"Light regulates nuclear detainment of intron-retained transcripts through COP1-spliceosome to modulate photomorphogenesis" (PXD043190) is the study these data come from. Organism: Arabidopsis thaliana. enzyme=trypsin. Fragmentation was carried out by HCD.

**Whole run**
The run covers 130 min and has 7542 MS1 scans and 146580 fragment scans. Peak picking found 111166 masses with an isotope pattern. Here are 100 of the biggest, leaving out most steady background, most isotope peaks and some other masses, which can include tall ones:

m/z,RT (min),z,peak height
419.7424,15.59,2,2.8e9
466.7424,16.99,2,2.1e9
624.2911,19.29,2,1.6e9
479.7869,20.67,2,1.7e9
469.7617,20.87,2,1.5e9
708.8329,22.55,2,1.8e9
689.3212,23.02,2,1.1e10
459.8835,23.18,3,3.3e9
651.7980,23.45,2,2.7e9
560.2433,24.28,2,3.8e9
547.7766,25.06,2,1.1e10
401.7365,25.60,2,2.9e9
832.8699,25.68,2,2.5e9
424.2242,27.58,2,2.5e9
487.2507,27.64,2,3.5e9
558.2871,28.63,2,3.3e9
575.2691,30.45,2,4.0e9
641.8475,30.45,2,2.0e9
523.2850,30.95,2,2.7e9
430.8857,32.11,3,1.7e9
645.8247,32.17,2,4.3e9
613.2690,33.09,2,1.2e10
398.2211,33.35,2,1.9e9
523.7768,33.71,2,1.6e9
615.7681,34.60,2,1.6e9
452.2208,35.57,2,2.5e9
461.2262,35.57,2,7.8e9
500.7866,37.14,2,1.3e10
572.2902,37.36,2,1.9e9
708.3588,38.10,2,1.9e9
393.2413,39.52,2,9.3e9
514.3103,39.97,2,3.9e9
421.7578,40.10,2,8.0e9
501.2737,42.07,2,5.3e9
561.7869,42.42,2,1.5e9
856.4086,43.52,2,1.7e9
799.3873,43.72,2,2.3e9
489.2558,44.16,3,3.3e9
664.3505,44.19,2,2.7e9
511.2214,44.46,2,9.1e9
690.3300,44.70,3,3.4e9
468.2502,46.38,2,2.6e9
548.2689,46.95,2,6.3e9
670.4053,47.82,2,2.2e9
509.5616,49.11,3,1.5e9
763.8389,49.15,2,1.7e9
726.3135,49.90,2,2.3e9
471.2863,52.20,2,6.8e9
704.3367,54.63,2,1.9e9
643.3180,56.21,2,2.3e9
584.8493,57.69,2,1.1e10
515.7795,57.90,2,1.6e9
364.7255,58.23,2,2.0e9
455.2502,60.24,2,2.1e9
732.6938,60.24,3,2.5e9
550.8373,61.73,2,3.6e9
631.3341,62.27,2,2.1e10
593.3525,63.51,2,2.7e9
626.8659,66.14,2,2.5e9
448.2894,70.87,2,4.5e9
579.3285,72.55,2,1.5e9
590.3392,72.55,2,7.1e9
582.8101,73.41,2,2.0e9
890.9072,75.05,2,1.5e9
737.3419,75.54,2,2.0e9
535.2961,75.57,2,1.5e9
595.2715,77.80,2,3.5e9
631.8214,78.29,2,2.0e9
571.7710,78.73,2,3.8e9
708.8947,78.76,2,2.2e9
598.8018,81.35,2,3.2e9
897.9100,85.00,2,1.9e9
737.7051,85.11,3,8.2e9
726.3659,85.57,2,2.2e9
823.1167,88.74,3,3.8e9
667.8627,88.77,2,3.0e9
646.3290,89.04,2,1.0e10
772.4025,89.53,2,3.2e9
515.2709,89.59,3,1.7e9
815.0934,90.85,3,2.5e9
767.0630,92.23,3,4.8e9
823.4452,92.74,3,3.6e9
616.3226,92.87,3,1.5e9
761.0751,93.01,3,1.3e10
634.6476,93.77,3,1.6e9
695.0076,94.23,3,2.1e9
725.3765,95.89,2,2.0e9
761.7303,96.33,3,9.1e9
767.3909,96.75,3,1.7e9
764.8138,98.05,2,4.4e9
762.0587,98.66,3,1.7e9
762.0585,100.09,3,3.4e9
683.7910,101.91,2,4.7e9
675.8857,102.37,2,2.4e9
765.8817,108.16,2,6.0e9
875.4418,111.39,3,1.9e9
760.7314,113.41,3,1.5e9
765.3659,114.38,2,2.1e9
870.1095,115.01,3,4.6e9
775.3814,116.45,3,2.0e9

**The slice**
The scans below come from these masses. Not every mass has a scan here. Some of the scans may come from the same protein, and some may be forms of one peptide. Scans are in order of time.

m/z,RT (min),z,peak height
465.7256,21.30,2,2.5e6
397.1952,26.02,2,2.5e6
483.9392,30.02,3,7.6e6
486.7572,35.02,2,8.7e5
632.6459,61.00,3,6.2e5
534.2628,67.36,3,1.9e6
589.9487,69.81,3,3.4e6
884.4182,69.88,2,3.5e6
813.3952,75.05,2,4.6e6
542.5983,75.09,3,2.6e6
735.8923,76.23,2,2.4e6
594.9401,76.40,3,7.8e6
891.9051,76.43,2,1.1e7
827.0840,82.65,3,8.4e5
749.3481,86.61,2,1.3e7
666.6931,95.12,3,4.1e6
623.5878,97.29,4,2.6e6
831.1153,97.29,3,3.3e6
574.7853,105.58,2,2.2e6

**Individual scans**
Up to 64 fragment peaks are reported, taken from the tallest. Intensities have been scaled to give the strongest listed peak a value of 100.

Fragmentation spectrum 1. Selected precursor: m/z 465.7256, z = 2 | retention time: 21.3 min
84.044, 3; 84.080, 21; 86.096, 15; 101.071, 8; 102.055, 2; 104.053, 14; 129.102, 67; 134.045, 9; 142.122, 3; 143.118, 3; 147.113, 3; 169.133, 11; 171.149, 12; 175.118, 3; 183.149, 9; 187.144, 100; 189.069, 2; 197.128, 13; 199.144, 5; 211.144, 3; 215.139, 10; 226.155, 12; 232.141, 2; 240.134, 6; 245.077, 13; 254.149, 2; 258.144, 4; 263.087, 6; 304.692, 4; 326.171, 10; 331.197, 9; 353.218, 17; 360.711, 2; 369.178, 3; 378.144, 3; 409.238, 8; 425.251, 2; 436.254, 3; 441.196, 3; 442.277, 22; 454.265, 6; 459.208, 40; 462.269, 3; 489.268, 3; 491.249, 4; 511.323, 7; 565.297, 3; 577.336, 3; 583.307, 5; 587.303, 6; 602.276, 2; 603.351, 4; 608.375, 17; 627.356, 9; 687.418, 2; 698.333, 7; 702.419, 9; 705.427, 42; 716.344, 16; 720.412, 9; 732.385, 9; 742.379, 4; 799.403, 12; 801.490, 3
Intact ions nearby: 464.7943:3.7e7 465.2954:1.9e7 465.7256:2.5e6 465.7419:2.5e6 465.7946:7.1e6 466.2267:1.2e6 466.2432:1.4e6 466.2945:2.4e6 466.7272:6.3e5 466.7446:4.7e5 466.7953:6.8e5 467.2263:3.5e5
Best candidate: MGDGQPIGR, probability 85%
Labelled peaks: 84.044 [immonium Q-NH3]; 86.096 [immonium L/I]; 101.071 [immonium Q]; 104.053 [immonium M]; 175.118 [y(1)]; 189.069 [b(2)]; 232.141 [y(2)]; 425.251 [y(4)-NH3]; 442.277 [y(4)]; 627.356 [y(6)]; 742.379 [y(7)]; 799.403 [y(8)]

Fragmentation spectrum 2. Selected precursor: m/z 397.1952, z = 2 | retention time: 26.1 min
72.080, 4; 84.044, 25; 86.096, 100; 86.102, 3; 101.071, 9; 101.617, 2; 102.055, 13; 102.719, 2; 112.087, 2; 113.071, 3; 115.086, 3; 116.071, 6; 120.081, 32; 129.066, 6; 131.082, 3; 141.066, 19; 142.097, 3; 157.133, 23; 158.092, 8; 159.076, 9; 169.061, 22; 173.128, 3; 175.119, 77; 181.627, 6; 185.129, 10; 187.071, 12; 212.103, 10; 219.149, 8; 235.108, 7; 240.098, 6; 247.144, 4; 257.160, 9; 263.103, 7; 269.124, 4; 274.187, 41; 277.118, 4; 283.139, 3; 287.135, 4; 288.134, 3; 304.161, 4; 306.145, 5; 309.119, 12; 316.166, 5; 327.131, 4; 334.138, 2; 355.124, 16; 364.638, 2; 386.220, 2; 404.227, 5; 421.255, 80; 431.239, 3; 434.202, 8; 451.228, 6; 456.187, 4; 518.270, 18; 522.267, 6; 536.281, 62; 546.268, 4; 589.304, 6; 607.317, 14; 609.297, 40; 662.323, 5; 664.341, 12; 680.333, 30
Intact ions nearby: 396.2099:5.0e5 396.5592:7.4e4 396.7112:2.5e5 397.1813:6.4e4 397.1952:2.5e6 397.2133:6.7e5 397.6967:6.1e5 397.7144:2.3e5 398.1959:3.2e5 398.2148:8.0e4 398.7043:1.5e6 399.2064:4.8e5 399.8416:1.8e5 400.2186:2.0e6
Best candidate: EGADFVR, probability 99%
Labelled peaks: 72.080 [immonium V]; 84.044 [immonium E-H2O]; 101.071 [GA-CO internal]; 102.055 [a(1)]; 112.087 [immonium R-NH3]; 120.081 [immonium F]; 129.066 [GA internal]; 158.092 [y(1)-NH3]; 159.076 [a(2)]; 169.061 [b(2)-H2O]; 175.119 [y(1)]; 187.071 [b(2)]; 219.149 [FV-CO internal]; 235.108 [DF-CO internal]; 240.098 [b(3)-H2O]; 247.144 [FV internal]; 257.160 [y(2)-NH3]; 263.103 [DF internal]; 274.187 [y(2)]; 304.161 [y(5)^2]; 334.138 [ADF internal]; 355.124 [b(4)-H2O]; 404.227 [y(3)-NH3]; 421.255 [y(3)]; 518.270 [y(4)-H2O]; 536.281 [y(4)]; 589.304 [y(5)-H2O]; 607.317 [y(5)]; 664.341 [y(6)]

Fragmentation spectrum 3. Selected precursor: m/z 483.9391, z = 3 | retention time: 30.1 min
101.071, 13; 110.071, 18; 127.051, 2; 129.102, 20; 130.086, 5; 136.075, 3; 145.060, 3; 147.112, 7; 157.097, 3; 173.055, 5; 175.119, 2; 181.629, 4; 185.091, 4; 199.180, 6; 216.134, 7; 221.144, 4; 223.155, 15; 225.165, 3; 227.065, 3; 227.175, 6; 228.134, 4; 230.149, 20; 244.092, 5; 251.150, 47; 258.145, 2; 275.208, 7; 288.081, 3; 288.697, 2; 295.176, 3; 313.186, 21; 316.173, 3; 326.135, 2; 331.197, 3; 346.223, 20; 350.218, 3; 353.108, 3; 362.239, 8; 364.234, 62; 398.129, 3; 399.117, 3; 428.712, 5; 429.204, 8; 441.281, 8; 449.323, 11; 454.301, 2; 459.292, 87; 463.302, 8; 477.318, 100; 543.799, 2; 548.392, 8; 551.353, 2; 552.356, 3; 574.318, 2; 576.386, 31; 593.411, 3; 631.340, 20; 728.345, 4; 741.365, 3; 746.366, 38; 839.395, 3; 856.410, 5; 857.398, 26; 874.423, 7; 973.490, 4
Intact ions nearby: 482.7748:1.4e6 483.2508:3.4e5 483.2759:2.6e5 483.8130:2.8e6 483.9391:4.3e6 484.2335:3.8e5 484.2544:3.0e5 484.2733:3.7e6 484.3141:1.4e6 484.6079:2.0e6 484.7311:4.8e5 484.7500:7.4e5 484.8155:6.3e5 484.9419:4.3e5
Best candidate: HLIIVQDGDPSKK, probability 99%
Labelled peaks: 101.071 [immonium Q]; 110.071 [immonium H]; 129.102 [y(1)-H2O]; 130.086 [y(1)-NH3]; 145.060 [DG-CO internal]; 147.112 [y(1)]; 157.097 [PS-CO internal]; 173.055 [DG internal]; 185.091 [PS internal]; 199.180 [LI-CO internal]; 216.134 [SK internal]; 221.144 [y(4)-H2O^2]; 223.155 [a(2)]; 227.175 [LI internal]; 228.134 [VQ internal]; 230.149 [y(4)^2]; 244.092 [QD internal]; 251.150 [b(2)]; 275.208 [y(2)]; 288.081 [DGD internal]; 288.697 [b(5)^2]; 295.176 [PSK-H2O internal]; 313.186 [PSK internal]; 316.173 [y(6)^2]; 346.223 [b(3)-H2O]; 362.239 [y(3)]; 364.234 [b(3)]; 428.712 [y(8)-H2O^2]; 429.204 [y(8)-NH3^2]; 441.281 [y(4)-H2O]; 449.323 [a(4)]; 454.301 [IIVQ internal]; 459.292 [y(4)]; 477.318 [b(4)]; 548.392 [a(5)]; 574.318 [y(5)]; 576.386 [b(5)]; 631.340 [y(6)]; 746.366 [y(7)]; 856.410 [y(8)-H2O]; 857.398 [y(8)-NH3]; 874.423 [y(8)]; 973.490 [y(9)]

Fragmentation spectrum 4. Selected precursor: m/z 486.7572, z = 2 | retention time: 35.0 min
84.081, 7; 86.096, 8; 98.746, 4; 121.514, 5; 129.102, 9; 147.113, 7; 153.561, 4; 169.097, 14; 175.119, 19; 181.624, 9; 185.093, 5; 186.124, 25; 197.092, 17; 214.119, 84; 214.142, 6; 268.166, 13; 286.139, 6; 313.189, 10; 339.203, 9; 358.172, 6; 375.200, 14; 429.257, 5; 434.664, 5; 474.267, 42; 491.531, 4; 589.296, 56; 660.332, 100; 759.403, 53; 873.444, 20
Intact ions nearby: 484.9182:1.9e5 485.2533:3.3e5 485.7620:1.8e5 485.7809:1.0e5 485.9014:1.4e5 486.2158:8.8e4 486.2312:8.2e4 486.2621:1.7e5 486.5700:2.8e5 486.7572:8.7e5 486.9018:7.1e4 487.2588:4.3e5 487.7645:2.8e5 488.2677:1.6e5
Best candidate: VNVADVAER, probability 99%
Labelled peaks: 175.119 [y(1)]; 186.124 [a(2)]; 197.092 [b(2)-NH3]; 214.119 [b(2)]; 286.139 [VAD internal]; 313.189 [b(3)]; 358.172 [y(3)-NH3]; 375.200 [y(3)]; 474.267 [y(4)]; 589.296 [y(5)]; 660.332 [y(6)]; 759.403 [y(7)]; 873.444 [y(8)]

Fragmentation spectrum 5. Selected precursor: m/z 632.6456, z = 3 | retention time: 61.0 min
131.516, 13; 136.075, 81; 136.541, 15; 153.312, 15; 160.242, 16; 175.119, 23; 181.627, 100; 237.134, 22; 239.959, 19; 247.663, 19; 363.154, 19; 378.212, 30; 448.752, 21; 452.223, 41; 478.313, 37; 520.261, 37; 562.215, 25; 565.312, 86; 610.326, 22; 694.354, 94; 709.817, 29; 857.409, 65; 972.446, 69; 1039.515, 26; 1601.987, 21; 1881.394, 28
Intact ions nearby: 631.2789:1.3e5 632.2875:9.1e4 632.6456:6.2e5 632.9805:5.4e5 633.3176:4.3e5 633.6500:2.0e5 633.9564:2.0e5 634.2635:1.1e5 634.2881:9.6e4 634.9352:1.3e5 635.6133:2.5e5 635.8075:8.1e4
Best candidate: KIHVPEGYDYELYNR, probability 99%
Labelled peaks: 136.075 [immonium Y]; 175.119 [y(1)]; 237.134 [HV internal]; 452.223 [y(3)]; 478.313 [b(4)]; 520.261 [b(9)^2]; 562.215 [PEGYD internal]; 565.312 [y(4)]; 694.354 [y(5)]; 709.817 [y(11)^2]; 857.409 [y(6)]; 972.446 [y(7)]; 1039.515 [b(9)]

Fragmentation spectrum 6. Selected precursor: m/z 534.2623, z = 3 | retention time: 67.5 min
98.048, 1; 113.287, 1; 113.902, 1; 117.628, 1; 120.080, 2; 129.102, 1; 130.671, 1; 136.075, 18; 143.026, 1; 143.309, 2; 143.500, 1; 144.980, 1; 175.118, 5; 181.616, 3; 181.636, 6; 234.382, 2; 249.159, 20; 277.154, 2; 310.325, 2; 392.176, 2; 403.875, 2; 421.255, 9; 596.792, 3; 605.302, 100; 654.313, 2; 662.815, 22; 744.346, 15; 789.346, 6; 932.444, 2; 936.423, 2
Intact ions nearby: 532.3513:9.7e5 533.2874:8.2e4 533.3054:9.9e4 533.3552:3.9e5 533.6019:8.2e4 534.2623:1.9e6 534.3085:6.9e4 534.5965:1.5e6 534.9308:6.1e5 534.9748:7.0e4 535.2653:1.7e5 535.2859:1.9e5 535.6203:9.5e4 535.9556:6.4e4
Best candidate: LYDPYREGADFVR, probability 90%
Labelled peaks: 120.080 [immonium F]; 136.075 [immonium Y]; 175.118 [y(1)]; 249.159 [a(2)]; 277.154 [b(2)]; 392.176 [b(3)]; 421.255 [y(3)]; 596.792 [y(10)-NH3^2]; 605.302 [y(10)^2]; 662.815 [y(11)^2]; 744.346 [y(12)^2]

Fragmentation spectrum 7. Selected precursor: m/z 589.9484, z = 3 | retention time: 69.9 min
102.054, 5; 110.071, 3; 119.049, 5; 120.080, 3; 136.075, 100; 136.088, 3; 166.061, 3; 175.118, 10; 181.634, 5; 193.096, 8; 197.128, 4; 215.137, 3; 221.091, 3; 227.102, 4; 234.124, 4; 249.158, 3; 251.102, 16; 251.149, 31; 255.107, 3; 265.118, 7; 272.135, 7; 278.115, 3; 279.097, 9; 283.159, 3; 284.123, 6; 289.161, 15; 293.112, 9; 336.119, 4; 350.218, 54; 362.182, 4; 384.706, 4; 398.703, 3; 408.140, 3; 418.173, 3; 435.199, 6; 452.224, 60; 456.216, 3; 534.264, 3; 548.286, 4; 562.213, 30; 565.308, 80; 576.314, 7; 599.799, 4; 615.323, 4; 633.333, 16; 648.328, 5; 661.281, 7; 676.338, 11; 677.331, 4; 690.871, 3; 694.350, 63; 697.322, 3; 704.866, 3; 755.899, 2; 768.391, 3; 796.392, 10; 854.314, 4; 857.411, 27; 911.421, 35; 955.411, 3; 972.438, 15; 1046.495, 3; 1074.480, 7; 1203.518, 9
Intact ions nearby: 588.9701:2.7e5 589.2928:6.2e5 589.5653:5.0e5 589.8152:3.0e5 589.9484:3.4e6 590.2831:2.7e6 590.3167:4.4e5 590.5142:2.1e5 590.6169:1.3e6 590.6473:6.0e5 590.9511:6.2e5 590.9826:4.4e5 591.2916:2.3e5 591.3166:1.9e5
Against scan 5, this peptide measures about 128.09 Da lighter. The peaks in common include that scan's y(1), y(3), y(4), y(5), y(6) and y(7). Shifted by that mass, divided by the ion's charge: that scan's b(4) to 350.218 (b(3) here), b(9) to 911.421 (b(8) here), b(9)^2 to 456.216 (b(8)^2 here).
Best candidate: IHVPEGYDYELYNR, probability 99%
Labelled peaks: 102.054 [immonium E]; 110.071 [immonium H]; 136.075 [immonium Y]; 175.118 [y(1)]; 193.096 [GY-CO internal]; 197.128 [VP internal]; 221.091 [GY internal]; 227.102 [PE internal]; 251.102 [YD-CO internal]; 251.149 [b(2)]; 265.118 [YE-CO internal]; 272.135 [y(2)-NH3]; 278.115 [YN internal]; 279.097 [YD internal]; 283.159 [y(4)^2]; 284.123 [PEG internal]; 289.161 [y(2)]; 293.112 [YE internal]; 336.119 [GYD internal]; 350.218 [b(3)]; 398.703 [b(7)^2]; 408.140 [DYE internal]; 435.199 [y(3)-NH3]; 452.224 [y(3)]; 456.216 [b(8)^2]; 548.286 [y(4)-NH3]; 562.213 [PEGYD internal]; 565.308 [y(4)]; 576.314 [b(5)]; 615.323 [b(6)-H2O]; 633.333 [b(6)]; 661.281 [y(10)^2]; 676.338 [y(5)-H2O]; 694.350 [y(5)]; 796.392 [b(7)]; 857.411 [y(6)]; 911.421 [b(8)]; 955.411 [y(7)-NH3]; 972.438 [y(7)]; 1046.495 [a(9)]; 1074.480 [b(9)]; 1203.518 [b(10)]

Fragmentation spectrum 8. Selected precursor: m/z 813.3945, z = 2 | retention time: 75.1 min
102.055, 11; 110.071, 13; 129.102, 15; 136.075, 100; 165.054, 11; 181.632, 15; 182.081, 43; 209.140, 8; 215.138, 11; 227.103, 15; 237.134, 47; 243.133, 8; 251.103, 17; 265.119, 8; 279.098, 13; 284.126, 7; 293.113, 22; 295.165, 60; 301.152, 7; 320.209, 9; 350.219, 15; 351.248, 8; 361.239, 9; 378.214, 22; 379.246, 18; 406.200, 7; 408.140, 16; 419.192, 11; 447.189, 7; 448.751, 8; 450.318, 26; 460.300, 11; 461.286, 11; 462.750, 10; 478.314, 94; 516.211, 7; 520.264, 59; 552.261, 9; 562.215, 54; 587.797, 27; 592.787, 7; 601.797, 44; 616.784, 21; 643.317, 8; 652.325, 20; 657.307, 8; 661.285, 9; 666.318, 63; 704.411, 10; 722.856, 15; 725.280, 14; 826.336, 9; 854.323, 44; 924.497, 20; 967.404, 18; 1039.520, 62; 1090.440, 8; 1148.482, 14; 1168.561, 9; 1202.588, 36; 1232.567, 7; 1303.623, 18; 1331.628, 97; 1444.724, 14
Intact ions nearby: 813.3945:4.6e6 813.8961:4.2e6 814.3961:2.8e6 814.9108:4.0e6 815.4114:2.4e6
Relative to scan 5, the neutral mass is about 270.14 Da lighter. Recurring here: scan 5's b(4), b(9) and b(9)^2. Shifted by that mass: that scan's y(3) to 182.081 (y(1) here), y(4) to 295.165 (y(2) here).
Best candidate: KIHVPEGYDYELY, probability 99%
Labelled peaks: 102.055 [immonium E]; 110.071 [immonium H]; 136.075 [immonium Y]; 182.081 [y(1)]; 209.140 [HV-CO internal]; 215.138 [EL-CO internal]; 227.103 [PE internal]; 237.134 [HV internal]; 243.133 [EL internal]; 251.103 [YD-CO internal]; 265.119 [YE-CO internal]; 279.098 [YD internal]; 284.126 [PEG internal]; 293.113 [YE internal]; 295.165 [y(2)]; 350.219 [IHV internal]; 351.248 [a(3)]; 361.239 [b(3)-H2O]; 379.246 [b(3)]; 406.200 [y(3)-H2O]; 408.140 [DYE internal]; 447.189 [PEGY internal]; 450.318 [a(4)]; 460.300 [b(4)-H2O]; 461.286 [b(4)-NH3]; 462.750 [b(8)^2]; 478.314 [b(4)]; 520.264 [b(9)^2]; 562.215 [PEGYD internal]; 592.787 [b(10)-H2O^2]; 601.797 [b(10)^2]; 657.307 [b(11)-H2O^2]; 666.318 [b(11)^2]; 704.411 [b(6)]; 722.856 [b(12)^2]; 725.280 [PEGYDY internal]; 924.497 [b(8)]; 1039.520 [b(9)]; 1148.482 [y(9)]; 1202.588 [b(10)]; 1331.628 [b(11)]; 1444.724 [b(12)]

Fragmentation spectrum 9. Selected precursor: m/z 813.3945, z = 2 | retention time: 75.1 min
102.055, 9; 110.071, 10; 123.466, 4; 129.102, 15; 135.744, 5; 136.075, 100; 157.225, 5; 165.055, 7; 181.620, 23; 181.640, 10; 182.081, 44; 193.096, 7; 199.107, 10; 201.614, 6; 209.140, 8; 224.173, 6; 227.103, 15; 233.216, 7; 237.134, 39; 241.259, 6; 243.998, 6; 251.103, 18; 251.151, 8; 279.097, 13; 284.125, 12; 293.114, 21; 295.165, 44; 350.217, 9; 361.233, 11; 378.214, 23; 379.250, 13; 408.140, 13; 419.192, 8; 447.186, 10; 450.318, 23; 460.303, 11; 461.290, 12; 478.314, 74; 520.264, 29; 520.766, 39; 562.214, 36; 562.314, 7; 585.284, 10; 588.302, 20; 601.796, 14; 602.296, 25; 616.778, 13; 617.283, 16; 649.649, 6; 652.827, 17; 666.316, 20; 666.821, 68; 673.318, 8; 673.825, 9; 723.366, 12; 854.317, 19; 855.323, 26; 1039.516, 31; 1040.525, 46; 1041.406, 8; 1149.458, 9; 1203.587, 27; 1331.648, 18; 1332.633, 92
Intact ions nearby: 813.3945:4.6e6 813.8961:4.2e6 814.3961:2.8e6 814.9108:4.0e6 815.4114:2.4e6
The same precursor as scan 8 and at about the same time. Recurring here: that scan's b(3), b(4), b(9), b(9)^2, b(10)^2, b(11)^2, y(1) and y(2).
Best candidate: KIHVPEGYDYELY, probability 99%
Labelled peaks: 102.055 [immonium E]; 110.071 [immonium H]; 136.075 [immonium Y]; 182.081 [y(1)]; 224.173 [b(2)-H2O]; 284.125 [PEG internal]; 295.165 [y(2)]; 350.217 [IHV internal]; 361.233 [b(3)-H2O]; 379.250 [b(3)]; 408.140 [DYE internal]; 447.186 [PEGY internal]; 450.318 [a(4)]; 460.303 [b(4)-H2O]; 461.290 [b(4)-NH3]; 478.314 [b(4)]; 520.264 [b(9)^2]; 562.214 [PEGYD internal]; 601.796 [b(10)^2]; 666.316 [b(11)^2]; 1039.516 [b(9)]

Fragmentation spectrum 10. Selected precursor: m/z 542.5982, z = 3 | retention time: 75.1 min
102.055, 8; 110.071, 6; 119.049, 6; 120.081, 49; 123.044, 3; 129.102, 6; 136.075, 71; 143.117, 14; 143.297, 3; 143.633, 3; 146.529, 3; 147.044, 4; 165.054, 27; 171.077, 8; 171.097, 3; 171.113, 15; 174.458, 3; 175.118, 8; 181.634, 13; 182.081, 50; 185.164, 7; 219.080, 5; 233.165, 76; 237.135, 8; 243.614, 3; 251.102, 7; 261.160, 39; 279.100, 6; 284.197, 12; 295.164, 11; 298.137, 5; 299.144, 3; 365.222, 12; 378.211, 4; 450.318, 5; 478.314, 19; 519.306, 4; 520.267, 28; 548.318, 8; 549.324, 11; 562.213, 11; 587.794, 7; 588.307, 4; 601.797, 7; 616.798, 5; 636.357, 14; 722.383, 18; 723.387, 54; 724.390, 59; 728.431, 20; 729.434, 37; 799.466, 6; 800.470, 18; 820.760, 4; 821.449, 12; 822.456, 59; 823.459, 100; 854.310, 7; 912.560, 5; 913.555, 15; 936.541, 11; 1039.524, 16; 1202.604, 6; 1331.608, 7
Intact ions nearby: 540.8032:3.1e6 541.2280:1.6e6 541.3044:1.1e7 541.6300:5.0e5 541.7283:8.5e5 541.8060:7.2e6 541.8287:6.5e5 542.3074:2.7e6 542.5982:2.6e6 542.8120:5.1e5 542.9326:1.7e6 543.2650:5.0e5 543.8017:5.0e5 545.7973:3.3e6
Same neutral mass as scan 8, at another charge and at about the same time. The peaks in common include that scan's b(4), b(9), b(9)^2, b(10), b(10)^2, b(11), y(1) and y(2).
Best candidate: KIHVPEGYDYELY, probability 75%
Labelled peaks: 102.055 [immonium E]; 110.071 [immonium H]; 136.075 [immonium Y]; 182.081 [y(1)]; 295.164 [y(2)]; 450.318 [a(4)]; 478.314 [b(4)]; 520.267 [b(9)^2]; 562.213 [PEGYD internal]; 601.797 [b(10)^2]; 1039.524 [b(9)]; 1202.604 [b(10)]; 1331.608 [b(11)]

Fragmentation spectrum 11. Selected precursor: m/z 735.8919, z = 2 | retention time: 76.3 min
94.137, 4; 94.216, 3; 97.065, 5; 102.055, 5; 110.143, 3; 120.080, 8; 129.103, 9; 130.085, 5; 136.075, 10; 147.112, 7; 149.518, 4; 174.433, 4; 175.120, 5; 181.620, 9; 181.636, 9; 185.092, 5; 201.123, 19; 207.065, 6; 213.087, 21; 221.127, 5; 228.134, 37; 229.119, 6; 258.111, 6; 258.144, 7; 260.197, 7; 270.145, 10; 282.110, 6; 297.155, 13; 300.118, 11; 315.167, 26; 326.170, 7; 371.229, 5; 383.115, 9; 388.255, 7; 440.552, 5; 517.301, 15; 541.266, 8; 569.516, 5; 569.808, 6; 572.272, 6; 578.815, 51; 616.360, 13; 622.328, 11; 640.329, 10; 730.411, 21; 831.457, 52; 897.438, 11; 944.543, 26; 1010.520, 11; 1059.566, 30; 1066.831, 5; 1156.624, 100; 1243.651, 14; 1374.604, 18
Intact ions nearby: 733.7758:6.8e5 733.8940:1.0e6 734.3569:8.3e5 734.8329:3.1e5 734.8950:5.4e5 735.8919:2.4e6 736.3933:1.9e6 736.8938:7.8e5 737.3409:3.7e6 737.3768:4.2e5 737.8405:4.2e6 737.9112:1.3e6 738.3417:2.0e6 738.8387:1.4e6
Best candidate: GGLSPDLTNVEQIK, probability 99%
Labelled peaks: 102.055 [immonium E]; 129.103 [y(1)-H2O]; 130.085 [y(1)-NH3]; 147.112 [y(1)]; 185.092 [SP internal]; 201.123 [LS internal]; 213.087 [PD internal]; 228.134 [b(3)]; 229.119 [DL internal]; 258.144 [GLS internal]; 260.197 [y(2)]; 282.110 [SPD-H2O internal]; 297.155 [b(4)-H2O]; 300.118 [SPD internal]; 315.167 [b(4)]; 326.170 [PDL internal]; 371.229 [y(3)-NH3]; 388.255 [y(3)]; 517.301 [y(4)]; 569.808 [y(10)-H2O^2]; 578.815 [y(10)^2]; 616.360 [y(5)]; 622.328 [y(11)^2]; 640.329 [b(7)]; 730.411 [y(6)]; 831.457 [y(7)]; 944.543 [y(8)]; 1059.566 [y(9)]; 1156.624 [y(10)]; 1243.651 [y(11)]

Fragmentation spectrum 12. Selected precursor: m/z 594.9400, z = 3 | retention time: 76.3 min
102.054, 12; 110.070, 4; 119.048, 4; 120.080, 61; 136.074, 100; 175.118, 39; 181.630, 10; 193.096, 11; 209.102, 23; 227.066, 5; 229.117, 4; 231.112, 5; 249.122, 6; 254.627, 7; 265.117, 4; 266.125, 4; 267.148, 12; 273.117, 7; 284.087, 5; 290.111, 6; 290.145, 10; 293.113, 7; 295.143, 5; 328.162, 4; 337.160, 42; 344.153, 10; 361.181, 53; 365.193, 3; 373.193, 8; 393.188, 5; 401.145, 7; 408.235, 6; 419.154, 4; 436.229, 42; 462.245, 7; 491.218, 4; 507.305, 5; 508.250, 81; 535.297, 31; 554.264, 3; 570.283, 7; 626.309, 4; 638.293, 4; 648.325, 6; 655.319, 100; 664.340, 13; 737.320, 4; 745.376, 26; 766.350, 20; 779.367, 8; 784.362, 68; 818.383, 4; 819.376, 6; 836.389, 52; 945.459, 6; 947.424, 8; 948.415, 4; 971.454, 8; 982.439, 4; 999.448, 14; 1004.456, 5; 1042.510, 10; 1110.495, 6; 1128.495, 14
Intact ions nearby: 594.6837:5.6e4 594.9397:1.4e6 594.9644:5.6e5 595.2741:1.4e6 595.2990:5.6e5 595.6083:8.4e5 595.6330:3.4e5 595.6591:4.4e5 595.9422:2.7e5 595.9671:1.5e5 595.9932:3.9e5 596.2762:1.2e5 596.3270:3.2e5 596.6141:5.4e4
Best candidate: AHQVVEDGYEFFADR, probability 99%
Labelled peaks: 102.054 [immonium E]; 110.070 [immonium H]; 120.080 [immonium F]; 136.074 [immonium Y]; 175.118 [y(1)]; 209.102 [b(2)]; 229.117 [VE internal]; 254.627 [y(4)^2]; 265.117 [YE-CO internal]; 266.125 [HQ internal]; 267.148 [FF-CO internal]; 273.117 [y(2)-NH3]; 290.145 [y(2)]; 293.113 [YE internal]; 295.143 [FF internal]; 328.162 [y(5)^2]; 337.160 [b(3)]; 344.153 [y(3)-NH3]; 361.181 [y(3)]; 365.193 [HQV internal]; 408.235 [a(4)]; 436.229 [b(4)]; 491.218 [y(4)-NH3]; 507.305 [a(5)]; 508.250 [y(4)]; 535.297 [b(5)]; 655.319 [y(5)]; 664.340 [b(6)]; 766.350 [y(6)-H2O]; 779.367 [b(7)]; 784.362 [y(6)]; 818.383 [b(8)-H2O]; 836.389 [b(8)]; 947.424 [y(7)]; 971.454 [a(9)]; 999.448 [b(9)]; 1004.456 [y(8)]; 1128.495 [b(10)]

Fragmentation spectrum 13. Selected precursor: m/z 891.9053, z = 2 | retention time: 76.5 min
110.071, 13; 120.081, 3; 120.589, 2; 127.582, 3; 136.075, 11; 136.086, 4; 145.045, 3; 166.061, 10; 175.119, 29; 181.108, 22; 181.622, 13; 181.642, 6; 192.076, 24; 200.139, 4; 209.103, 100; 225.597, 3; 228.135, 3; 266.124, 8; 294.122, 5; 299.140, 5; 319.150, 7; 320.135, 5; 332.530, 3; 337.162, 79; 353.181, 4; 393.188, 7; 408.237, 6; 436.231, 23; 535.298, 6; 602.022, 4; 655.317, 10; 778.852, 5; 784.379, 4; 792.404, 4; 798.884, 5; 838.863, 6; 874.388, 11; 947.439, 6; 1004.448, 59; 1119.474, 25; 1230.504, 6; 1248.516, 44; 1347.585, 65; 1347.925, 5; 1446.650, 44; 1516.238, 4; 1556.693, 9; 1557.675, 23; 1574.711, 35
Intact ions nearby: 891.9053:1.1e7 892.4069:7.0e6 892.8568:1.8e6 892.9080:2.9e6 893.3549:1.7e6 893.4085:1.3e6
The same neutral mass as scan 12, at another charge and at about the same time. Recurring here: that scan's b(2), b(3), b(4), b(5), y(1), y(5) and y(8).
Best candidate: AHQVVEDGYEFFADR, probability 99%
Labelled peaks: 110.071 [immonium H]; 120.081 [immonium F]; 136.075 [immonium Y]; 175.119 [y(1)]; 181.108 [a(2)]; 200.139 [QV-CO internal]; 209.103 [b(2)]; 228.135 [QV internal]; 266.124 [HQ internal]; 319.150 [b(3)-H2O]; 320.135 [b(3)-NH3]; 337.162 [b(3)]; 408.237 [a(4)]; 436.231 [b(4)]; 535.298 [b(5)]; 655.317 [y(5)]; 778.852 [y(13)-H2O^2]; 1004.448 [y(8)]; 1119.474 [y(9)]; 1230.504 [y(10)-H2O]; 1248.516 [y(10)]; 1347.585 [y(11)]; 1446.650 [y(12)]; 1556.693 [y(13)-H2O]; 1557.675 [y(13)-NH3]; 1574.711 [y(13)]

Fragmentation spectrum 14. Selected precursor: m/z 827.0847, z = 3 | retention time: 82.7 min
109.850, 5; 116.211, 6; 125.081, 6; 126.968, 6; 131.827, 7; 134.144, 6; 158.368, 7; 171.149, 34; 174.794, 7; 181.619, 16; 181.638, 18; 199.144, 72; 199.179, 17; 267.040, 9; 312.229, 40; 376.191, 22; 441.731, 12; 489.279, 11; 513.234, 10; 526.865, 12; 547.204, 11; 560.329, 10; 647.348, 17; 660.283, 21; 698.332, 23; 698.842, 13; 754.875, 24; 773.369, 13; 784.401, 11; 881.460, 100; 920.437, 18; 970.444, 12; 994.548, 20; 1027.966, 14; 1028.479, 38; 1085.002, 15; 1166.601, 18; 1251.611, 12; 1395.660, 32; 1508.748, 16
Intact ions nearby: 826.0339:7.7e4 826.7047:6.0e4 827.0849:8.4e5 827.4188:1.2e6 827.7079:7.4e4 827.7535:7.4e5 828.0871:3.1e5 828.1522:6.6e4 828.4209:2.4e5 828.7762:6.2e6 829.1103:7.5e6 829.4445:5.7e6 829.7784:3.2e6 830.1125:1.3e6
Best candidate: VVIIDTSNEIGGDGDIPHSAIGGSR, probability 99%
Labelled peaks: 171.149 [a(2)]; 199.144 [b(2)]; 312.229 [b(3)]; 376.191 [y(4)]; 489.279 [y(5)]; 647.348 [y(7)]; 698.332 [y(15)^2]; 754.875 [y(16)^2]; 784.401 [y(8)]; 881.460 [y(9)]; 970.444 [y(20)^2]; 994.548 [y(10)]; 1027.966 [y(21)^2]; 1166.601 [y(12)]; 1395.660 [y(15)]; 1508.748 [y(16)]

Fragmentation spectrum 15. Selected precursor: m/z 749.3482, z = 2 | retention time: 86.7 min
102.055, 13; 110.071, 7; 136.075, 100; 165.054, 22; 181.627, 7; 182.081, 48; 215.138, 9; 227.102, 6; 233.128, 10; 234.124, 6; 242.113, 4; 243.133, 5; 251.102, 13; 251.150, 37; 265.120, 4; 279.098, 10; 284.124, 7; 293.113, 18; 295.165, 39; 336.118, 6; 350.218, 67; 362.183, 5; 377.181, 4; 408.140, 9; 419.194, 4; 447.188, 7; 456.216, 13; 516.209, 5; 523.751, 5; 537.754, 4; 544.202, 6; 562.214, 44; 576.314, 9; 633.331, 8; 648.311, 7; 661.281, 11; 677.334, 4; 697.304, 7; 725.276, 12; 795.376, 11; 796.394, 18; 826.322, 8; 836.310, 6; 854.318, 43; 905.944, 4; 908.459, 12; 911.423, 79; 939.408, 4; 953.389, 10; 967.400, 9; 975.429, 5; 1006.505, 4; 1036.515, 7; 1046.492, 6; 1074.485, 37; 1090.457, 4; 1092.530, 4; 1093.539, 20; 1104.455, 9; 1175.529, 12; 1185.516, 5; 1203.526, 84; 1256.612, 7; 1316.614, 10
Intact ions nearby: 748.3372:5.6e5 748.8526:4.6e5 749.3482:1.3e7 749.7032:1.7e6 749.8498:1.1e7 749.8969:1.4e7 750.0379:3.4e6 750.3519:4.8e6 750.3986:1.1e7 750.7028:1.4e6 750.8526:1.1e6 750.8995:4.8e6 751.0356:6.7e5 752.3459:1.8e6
Relative to scan 8, this peptide measures about 128.09 Da lighter. The peaks in common include that scan's y(1) and y(2). Shifted by that mass: that scan's b(3) to 251.150 (b(2) here), b(4) to 350.218 (b(3) here), b(6) to 576.314 (b(5) here), b(8) to 796.394 (b(7) here), b(9) to 911.423 (b(8) here).
Best candidate: IHVPEGYDYELY, probability 99%
Labelled peaks: 102.055 [immonium E]; 110.071 [immonium H]; 136.075 [immonium Y]; 182.081 [y(1)]; 215.138 [EL-CO internal]; 227.102 [PE internal]; 243.133 [EL internal]; 251.102 [YD-CO internal]; 251.150 [b(2)]; 265.120 [YE-CO internal]; 279.098 [YD internal]; 284.124 [PEG internal]; 293.113 [YE internal]; 295.165 [y(2)]; 336.118 [GYD internal]; 350.218 [b(3)]; 408.140 [DYE internal]; 447.188 [PEGY internal]; 456.216 [b(8)^2]; 537.754 [b(9)^2]; 562.214 [PEGYD internal]; 576.314 [b(5)]; 633.331 [b(6)]; 725.276 [PEGYDY internal]; 796.394 [b(7)]; 911.423 [b(8)]; 1046.492 [a(9)]; 1074.485 [b(9)]; 1175.529 [a(10)]; 1185.516 [b(10)-H2O]; 1203.526 [b(10)]; 1316.614 [b(11)]

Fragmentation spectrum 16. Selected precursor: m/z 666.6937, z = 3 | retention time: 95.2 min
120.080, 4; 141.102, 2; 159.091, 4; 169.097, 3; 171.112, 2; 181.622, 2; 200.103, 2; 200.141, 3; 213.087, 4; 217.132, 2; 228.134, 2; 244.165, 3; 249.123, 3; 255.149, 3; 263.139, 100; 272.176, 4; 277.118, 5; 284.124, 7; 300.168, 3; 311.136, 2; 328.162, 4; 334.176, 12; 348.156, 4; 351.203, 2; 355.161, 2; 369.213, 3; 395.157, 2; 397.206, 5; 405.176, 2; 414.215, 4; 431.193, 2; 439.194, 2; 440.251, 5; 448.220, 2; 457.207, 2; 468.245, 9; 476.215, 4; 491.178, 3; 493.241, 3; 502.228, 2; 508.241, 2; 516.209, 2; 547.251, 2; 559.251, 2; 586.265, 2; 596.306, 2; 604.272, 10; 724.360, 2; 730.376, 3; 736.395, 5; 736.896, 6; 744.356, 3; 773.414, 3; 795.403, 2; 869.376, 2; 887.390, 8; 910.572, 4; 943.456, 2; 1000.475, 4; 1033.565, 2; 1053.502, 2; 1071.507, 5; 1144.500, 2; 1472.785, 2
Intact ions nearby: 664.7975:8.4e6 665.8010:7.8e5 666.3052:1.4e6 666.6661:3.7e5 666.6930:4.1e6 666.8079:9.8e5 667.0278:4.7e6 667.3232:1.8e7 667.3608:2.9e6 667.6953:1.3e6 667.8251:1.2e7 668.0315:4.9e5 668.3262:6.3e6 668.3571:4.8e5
Best candidate: WLNIPDYDAPTQLVKPK, probability 35%
Labelled peaks: 159.091 [immonium W]; 244.165 [y(2)]; 272.176 [a(2)]; 300.168 [b(2)]; 414.215 [b(3)]; 736.395 [y(13)^2]; 736.896 [y(13)^2 isotope]; 910.572 [y(8)]

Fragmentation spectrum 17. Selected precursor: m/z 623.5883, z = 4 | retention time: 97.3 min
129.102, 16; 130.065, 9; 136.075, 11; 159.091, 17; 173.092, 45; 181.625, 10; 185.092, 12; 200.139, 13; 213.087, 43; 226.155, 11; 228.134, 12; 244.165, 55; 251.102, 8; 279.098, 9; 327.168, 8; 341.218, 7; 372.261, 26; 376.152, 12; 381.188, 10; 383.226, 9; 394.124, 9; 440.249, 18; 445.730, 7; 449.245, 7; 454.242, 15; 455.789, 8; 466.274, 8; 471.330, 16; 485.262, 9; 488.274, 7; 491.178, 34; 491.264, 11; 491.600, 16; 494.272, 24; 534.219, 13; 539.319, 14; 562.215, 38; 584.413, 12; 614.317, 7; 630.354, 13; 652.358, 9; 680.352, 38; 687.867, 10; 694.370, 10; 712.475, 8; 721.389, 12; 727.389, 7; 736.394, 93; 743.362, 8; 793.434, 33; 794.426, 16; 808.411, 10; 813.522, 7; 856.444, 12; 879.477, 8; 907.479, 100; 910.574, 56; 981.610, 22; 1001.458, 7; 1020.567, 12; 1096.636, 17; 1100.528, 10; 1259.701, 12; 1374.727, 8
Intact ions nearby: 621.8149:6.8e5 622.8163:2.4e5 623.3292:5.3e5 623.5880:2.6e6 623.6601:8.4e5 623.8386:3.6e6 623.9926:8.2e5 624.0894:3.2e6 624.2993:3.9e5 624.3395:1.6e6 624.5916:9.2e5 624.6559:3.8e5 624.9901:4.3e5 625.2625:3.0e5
Best candidate: VSHGLWLNIPDYDAPTQLVKPK, probability 99%
Labelled peaks: 129.102 [y(1)-H2O]; 136.075 [immonium Y]; 159.091 [immonium W]; 185.092 [PD-CO internal]; 200.139 [LN-CO internal]; 213.087 [PD internal]; 226.155 [y(2)-H2O]; 228.134 [LN internal]; 244.165 [y(2)]; 251.102 [DY-CO internal]; 279.098 [DY internal]; 327.168 [PTQ internal]; 341.218 [LNI internal]; 372.261 [y(3)]; 376.152 [PDY internal]; 381.188 [b(4)]; 394.124 [DYD internal]; 440.249 [PTQL internal]; 445.730 [b(8)-NH3^2]; 454.242 [b(8)^2]; 455.789 [y(8)^2]; 466.274 [a(5)]; 471.330 [y(4)]; 491.178 [PDYD internal]; 491.264 [y(13)^3]; 491.600 [y(13)^3 isotope]; 494.272 [b(5)]; 539.319 [PTQLV internal]; 562.215 [PDYDA internal]; 584.413 [y(5)]; 630.354 [y(11)^2]; 652.358 [a(6)]; 680.352 [b(6)]; 687.867 [y(12)^2]; 712.475 [y(6)]; 727.389 [y(13)-H2O^2]; 736.394 [y(13)^2]; 793.434 [b(7)]; 813.522 [y(7)]; 907.479 [b(8)]; 910.574 [y(8)]; 981.610 [y(9)]; 1020.567 [b(9)]; 1096.636 [y(10)]; 1259.701 [y(11)]; 1374.727 [y(12)]

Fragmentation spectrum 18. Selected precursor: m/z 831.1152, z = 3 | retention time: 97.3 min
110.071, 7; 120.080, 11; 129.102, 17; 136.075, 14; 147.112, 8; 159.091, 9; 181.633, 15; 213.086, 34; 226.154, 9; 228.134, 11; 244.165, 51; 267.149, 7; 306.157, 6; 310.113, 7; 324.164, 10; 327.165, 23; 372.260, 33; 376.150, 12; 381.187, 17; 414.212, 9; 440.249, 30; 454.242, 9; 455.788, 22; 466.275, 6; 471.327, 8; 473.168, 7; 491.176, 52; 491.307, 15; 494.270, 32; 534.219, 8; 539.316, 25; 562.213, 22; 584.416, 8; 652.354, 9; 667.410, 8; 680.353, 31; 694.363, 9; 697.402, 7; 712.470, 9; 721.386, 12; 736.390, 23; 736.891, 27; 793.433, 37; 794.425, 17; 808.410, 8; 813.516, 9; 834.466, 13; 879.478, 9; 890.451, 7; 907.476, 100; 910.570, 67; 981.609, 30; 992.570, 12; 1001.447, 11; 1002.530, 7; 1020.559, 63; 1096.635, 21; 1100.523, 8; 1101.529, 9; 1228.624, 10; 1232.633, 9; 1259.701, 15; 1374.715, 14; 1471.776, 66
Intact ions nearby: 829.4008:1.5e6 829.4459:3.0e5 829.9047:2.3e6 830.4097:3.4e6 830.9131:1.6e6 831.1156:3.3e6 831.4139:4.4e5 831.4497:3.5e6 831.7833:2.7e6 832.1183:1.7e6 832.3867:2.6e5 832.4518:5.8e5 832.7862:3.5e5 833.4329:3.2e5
The same neutral mass as scan 17, in a different charge state and at about the same time. Recurring here: that scan's y(7), y(8), y(8)^2, y(9), y(10), y(11), y(12) and y(13)^2.
Best candidate: VSHGLWLNIPDYDAPTQLVKPK, probability 99%
Labelled peaks: 110.071 [immonium H]; 129.102 [y(1)-H2O]; 136.075 [immonium Y]; 147.112 [y(1)]; 159.091 [immonium W]; 213.086 [PD internal]; 226.154 [y(2)-H2O]; 228.134 [LN internal]; 244.165 [y(2)]; 306.157 [b(3)-H2O]; 324.164 [b(3)]; 327.165 [PTQ internal]; 372.260 [y(3)]; 376.150 [PDY internal]; 381.187 [b(4)]; 414.212 [WLN internal]; 440.249 [PTQL internal]; 454.242 [b(8)^2]; 455.788 [y(8)^2]; 466.275 [a(5)]; 471.327 [y(4)]; 491.176 [PDYD internal]; 491.307 [y(9)^2]; 494.270 [b(5)]; 539.316 [PTQLV internal]; 562.213 [PDYDA internal]; 584.416 [y(5)]; 652.354 [a(6)]; 667.410 [PTQLVK internal]; 680.353 [b(6)]; 712.470 [y(6)]; 736.390 [y(13)^2]; 736.891 [y(13)^2 isotope]; 793.433 [b(7)]; 813.516 [y(7)]; 879.478 [a(8)]; 907.476 [b(8)]; 910.570 [y(8)]; 981.609 [y(9)]; 992.570 [a(9)]; 1020.559 [b(9)]; 1096.635 [y(10)]; 1232.633 [b(11)]; 1259.701 [y(11)]; 1374.715 [y(12)]; 1471.776 [y(13)]

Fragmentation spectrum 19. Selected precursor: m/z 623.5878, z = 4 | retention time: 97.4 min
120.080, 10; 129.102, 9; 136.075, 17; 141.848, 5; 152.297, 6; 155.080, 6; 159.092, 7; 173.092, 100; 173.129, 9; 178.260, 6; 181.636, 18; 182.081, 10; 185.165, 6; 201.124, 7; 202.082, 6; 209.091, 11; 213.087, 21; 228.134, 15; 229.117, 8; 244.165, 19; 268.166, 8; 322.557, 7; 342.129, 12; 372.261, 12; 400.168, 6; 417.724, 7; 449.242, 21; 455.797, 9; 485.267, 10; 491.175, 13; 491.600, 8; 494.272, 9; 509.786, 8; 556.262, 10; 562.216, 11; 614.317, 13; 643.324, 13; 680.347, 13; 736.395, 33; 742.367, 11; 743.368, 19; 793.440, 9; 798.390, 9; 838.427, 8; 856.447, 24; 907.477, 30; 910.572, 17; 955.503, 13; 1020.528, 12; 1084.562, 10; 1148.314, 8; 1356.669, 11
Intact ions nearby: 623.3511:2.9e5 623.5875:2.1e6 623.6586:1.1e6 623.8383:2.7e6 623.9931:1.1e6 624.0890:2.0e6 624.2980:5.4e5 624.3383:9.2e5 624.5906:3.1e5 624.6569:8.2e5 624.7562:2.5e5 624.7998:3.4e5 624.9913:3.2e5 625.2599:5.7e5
Same neutral mass as scan 18, at another charge and at about the same time. Recurring here: that scan's b(6), b(7), b(8), y(2), y(3), y(8), y(8)^2 and y(13)^2.
Best candidate: VSHGLWLNIPDYDAPTQLVKPK, probability 90%
Labelled peaks: 129.102 [y(1)-H2O]; 136.075 [immonium Y]; 159.092 [immonium W]; 244.165 [y(2)]; 372.261 [y(3)]; 455.797 [y(8)^2]; 491.175 [PDYD internal]; 494.272 [b(5)]; 562.216 [PDYDA internal]; 680.347 [b(6)]; 736.395 [y(13)^2]; 793.440 [b(7)]; 907.477 [b(8)]; 910.572 [y(8)]

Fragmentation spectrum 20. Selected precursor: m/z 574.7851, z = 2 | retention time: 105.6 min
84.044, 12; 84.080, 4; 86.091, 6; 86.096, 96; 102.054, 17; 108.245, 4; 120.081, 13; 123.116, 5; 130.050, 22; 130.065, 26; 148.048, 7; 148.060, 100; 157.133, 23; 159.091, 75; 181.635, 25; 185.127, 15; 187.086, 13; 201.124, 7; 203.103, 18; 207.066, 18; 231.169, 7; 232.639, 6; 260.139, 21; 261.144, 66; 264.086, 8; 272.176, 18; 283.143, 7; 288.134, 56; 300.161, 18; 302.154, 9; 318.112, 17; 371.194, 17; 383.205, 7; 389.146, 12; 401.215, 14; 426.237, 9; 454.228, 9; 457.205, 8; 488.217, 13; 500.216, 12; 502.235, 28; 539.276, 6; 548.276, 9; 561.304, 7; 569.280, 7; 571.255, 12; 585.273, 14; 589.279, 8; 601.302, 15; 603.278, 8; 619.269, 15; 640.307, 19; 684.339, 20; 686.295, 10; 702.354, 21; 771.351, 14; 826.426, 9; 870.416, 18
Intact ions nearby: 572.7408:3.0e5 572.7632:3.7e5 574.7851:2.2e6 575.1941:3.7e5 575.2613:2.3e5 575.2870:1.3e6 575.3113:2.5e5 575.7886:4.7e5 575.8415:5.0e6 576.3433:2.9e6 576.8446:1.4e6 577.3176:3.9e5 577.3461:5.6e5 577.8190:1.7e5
Best candidate: LADAMVTWIE, probability 99%
Labelled peaks: 84.044 [immonium E-H2O]; 86.096 [immonium L/I]; 102.054 [immonium E]; 130.050 [y(1)-H2O]; 148.060 [y(1)]; 157.133 [a(2)]; 159.091 [immonium W]; 185.127 [b(2)]; 201.124 [VT internal]; 260.139 [TW-CO internal]; 261.144 [y(2)]; 288.134 [TW internal]; 300.161 [b(3)]; 302.154 [AMV internal]; 318.112 [DAM internal]; 371.194 [b(4)]; 502.235 [b(5)]; 548.276 [y(4)]; 601.302 [b(6)]; 684.339 [b(7)-H2O]; 702.354 [b(7)]; 870.416 [b(8)-H2O]

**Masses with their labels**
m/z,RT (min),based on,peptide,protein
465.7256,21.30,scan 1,MGDGQPIGR,RGP2 (or a close relative)
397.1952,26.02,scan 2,EGADFVR,RGP2 (or a close relative)
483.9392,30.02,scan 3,HLIIVQDGDPSKK,RGP2
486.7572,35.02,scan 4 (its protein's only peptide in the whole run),VNVADVAER,At5g61530 (rests on one peptide)
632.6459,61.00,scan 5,KIHVPEGYDYELYNR,RGP2
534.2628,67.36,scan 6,LYDPYREGADFVR,RGP2 (or a close relative)
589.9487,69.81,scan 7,IHVPEGYDYELYNR,RGP2
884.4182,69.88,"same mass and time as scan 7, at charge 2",IHVPEGYDYELYNR,RGP2
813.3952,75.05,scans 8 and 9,KIHVPEGYDYELY,RGP2
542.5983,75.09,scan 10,KIHVPEGYDYELY (uncertain),"RGP2, if the peptide is right"
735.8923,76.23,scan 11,GGLSPDLTNVEQIK,TOPP2
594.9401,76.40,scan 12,AHQVVEDGYEFFADR,TOPP2 (or a close relative)
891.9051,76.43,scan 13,AHQVVEDGYEFFADR,TOPP2 (or a close relative)
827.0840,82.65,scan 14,VVIIDTSNEIGGDGDIPHSAIGGSR,hypothetical protein (A0A7G2DZT1)
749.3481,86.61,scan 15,IHVPEGYDYELY,RGP2
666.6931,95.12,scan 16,WLNIPDYDAPTQLVKPK (only a guess),"RGP2 (or a close relative), if the peptide is right"
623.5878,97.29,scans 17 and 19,VSHGLWLNIPDYDAPTQLVKPK,RGP2 (or a close relative)
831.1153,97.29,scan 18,VSHGLWLNIPDYDAPTQLVKPK,RGP2 (or a close relative)
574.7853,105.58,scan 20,LADAMVTWIE,RGP2 (or a close relative)

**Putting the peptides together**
- Scans 1, 2, 3, 5, 6, 7, 8, 9, 15, 17, 18, 19 and 20: 10 peptides of UDP-arabinopyranose mutase 2 (RGP2, Q9LFW1). These scans cover residues 46-72, 146-158, 172-193, 235-243 and 337-346 of its 360 residues. 5 of the peptides could also come from a close relative. Scans 10 and 16 may belong here too.
- Scans 11, 12 and 13: 2 peptides of Serine/threonine-protein phosphatase PP1 isozyme 2 (TOPP2, P48482). These scans cover residues 180-193 and 253-267 of its 312 residues. 1 of the peptides could also come from a close relative.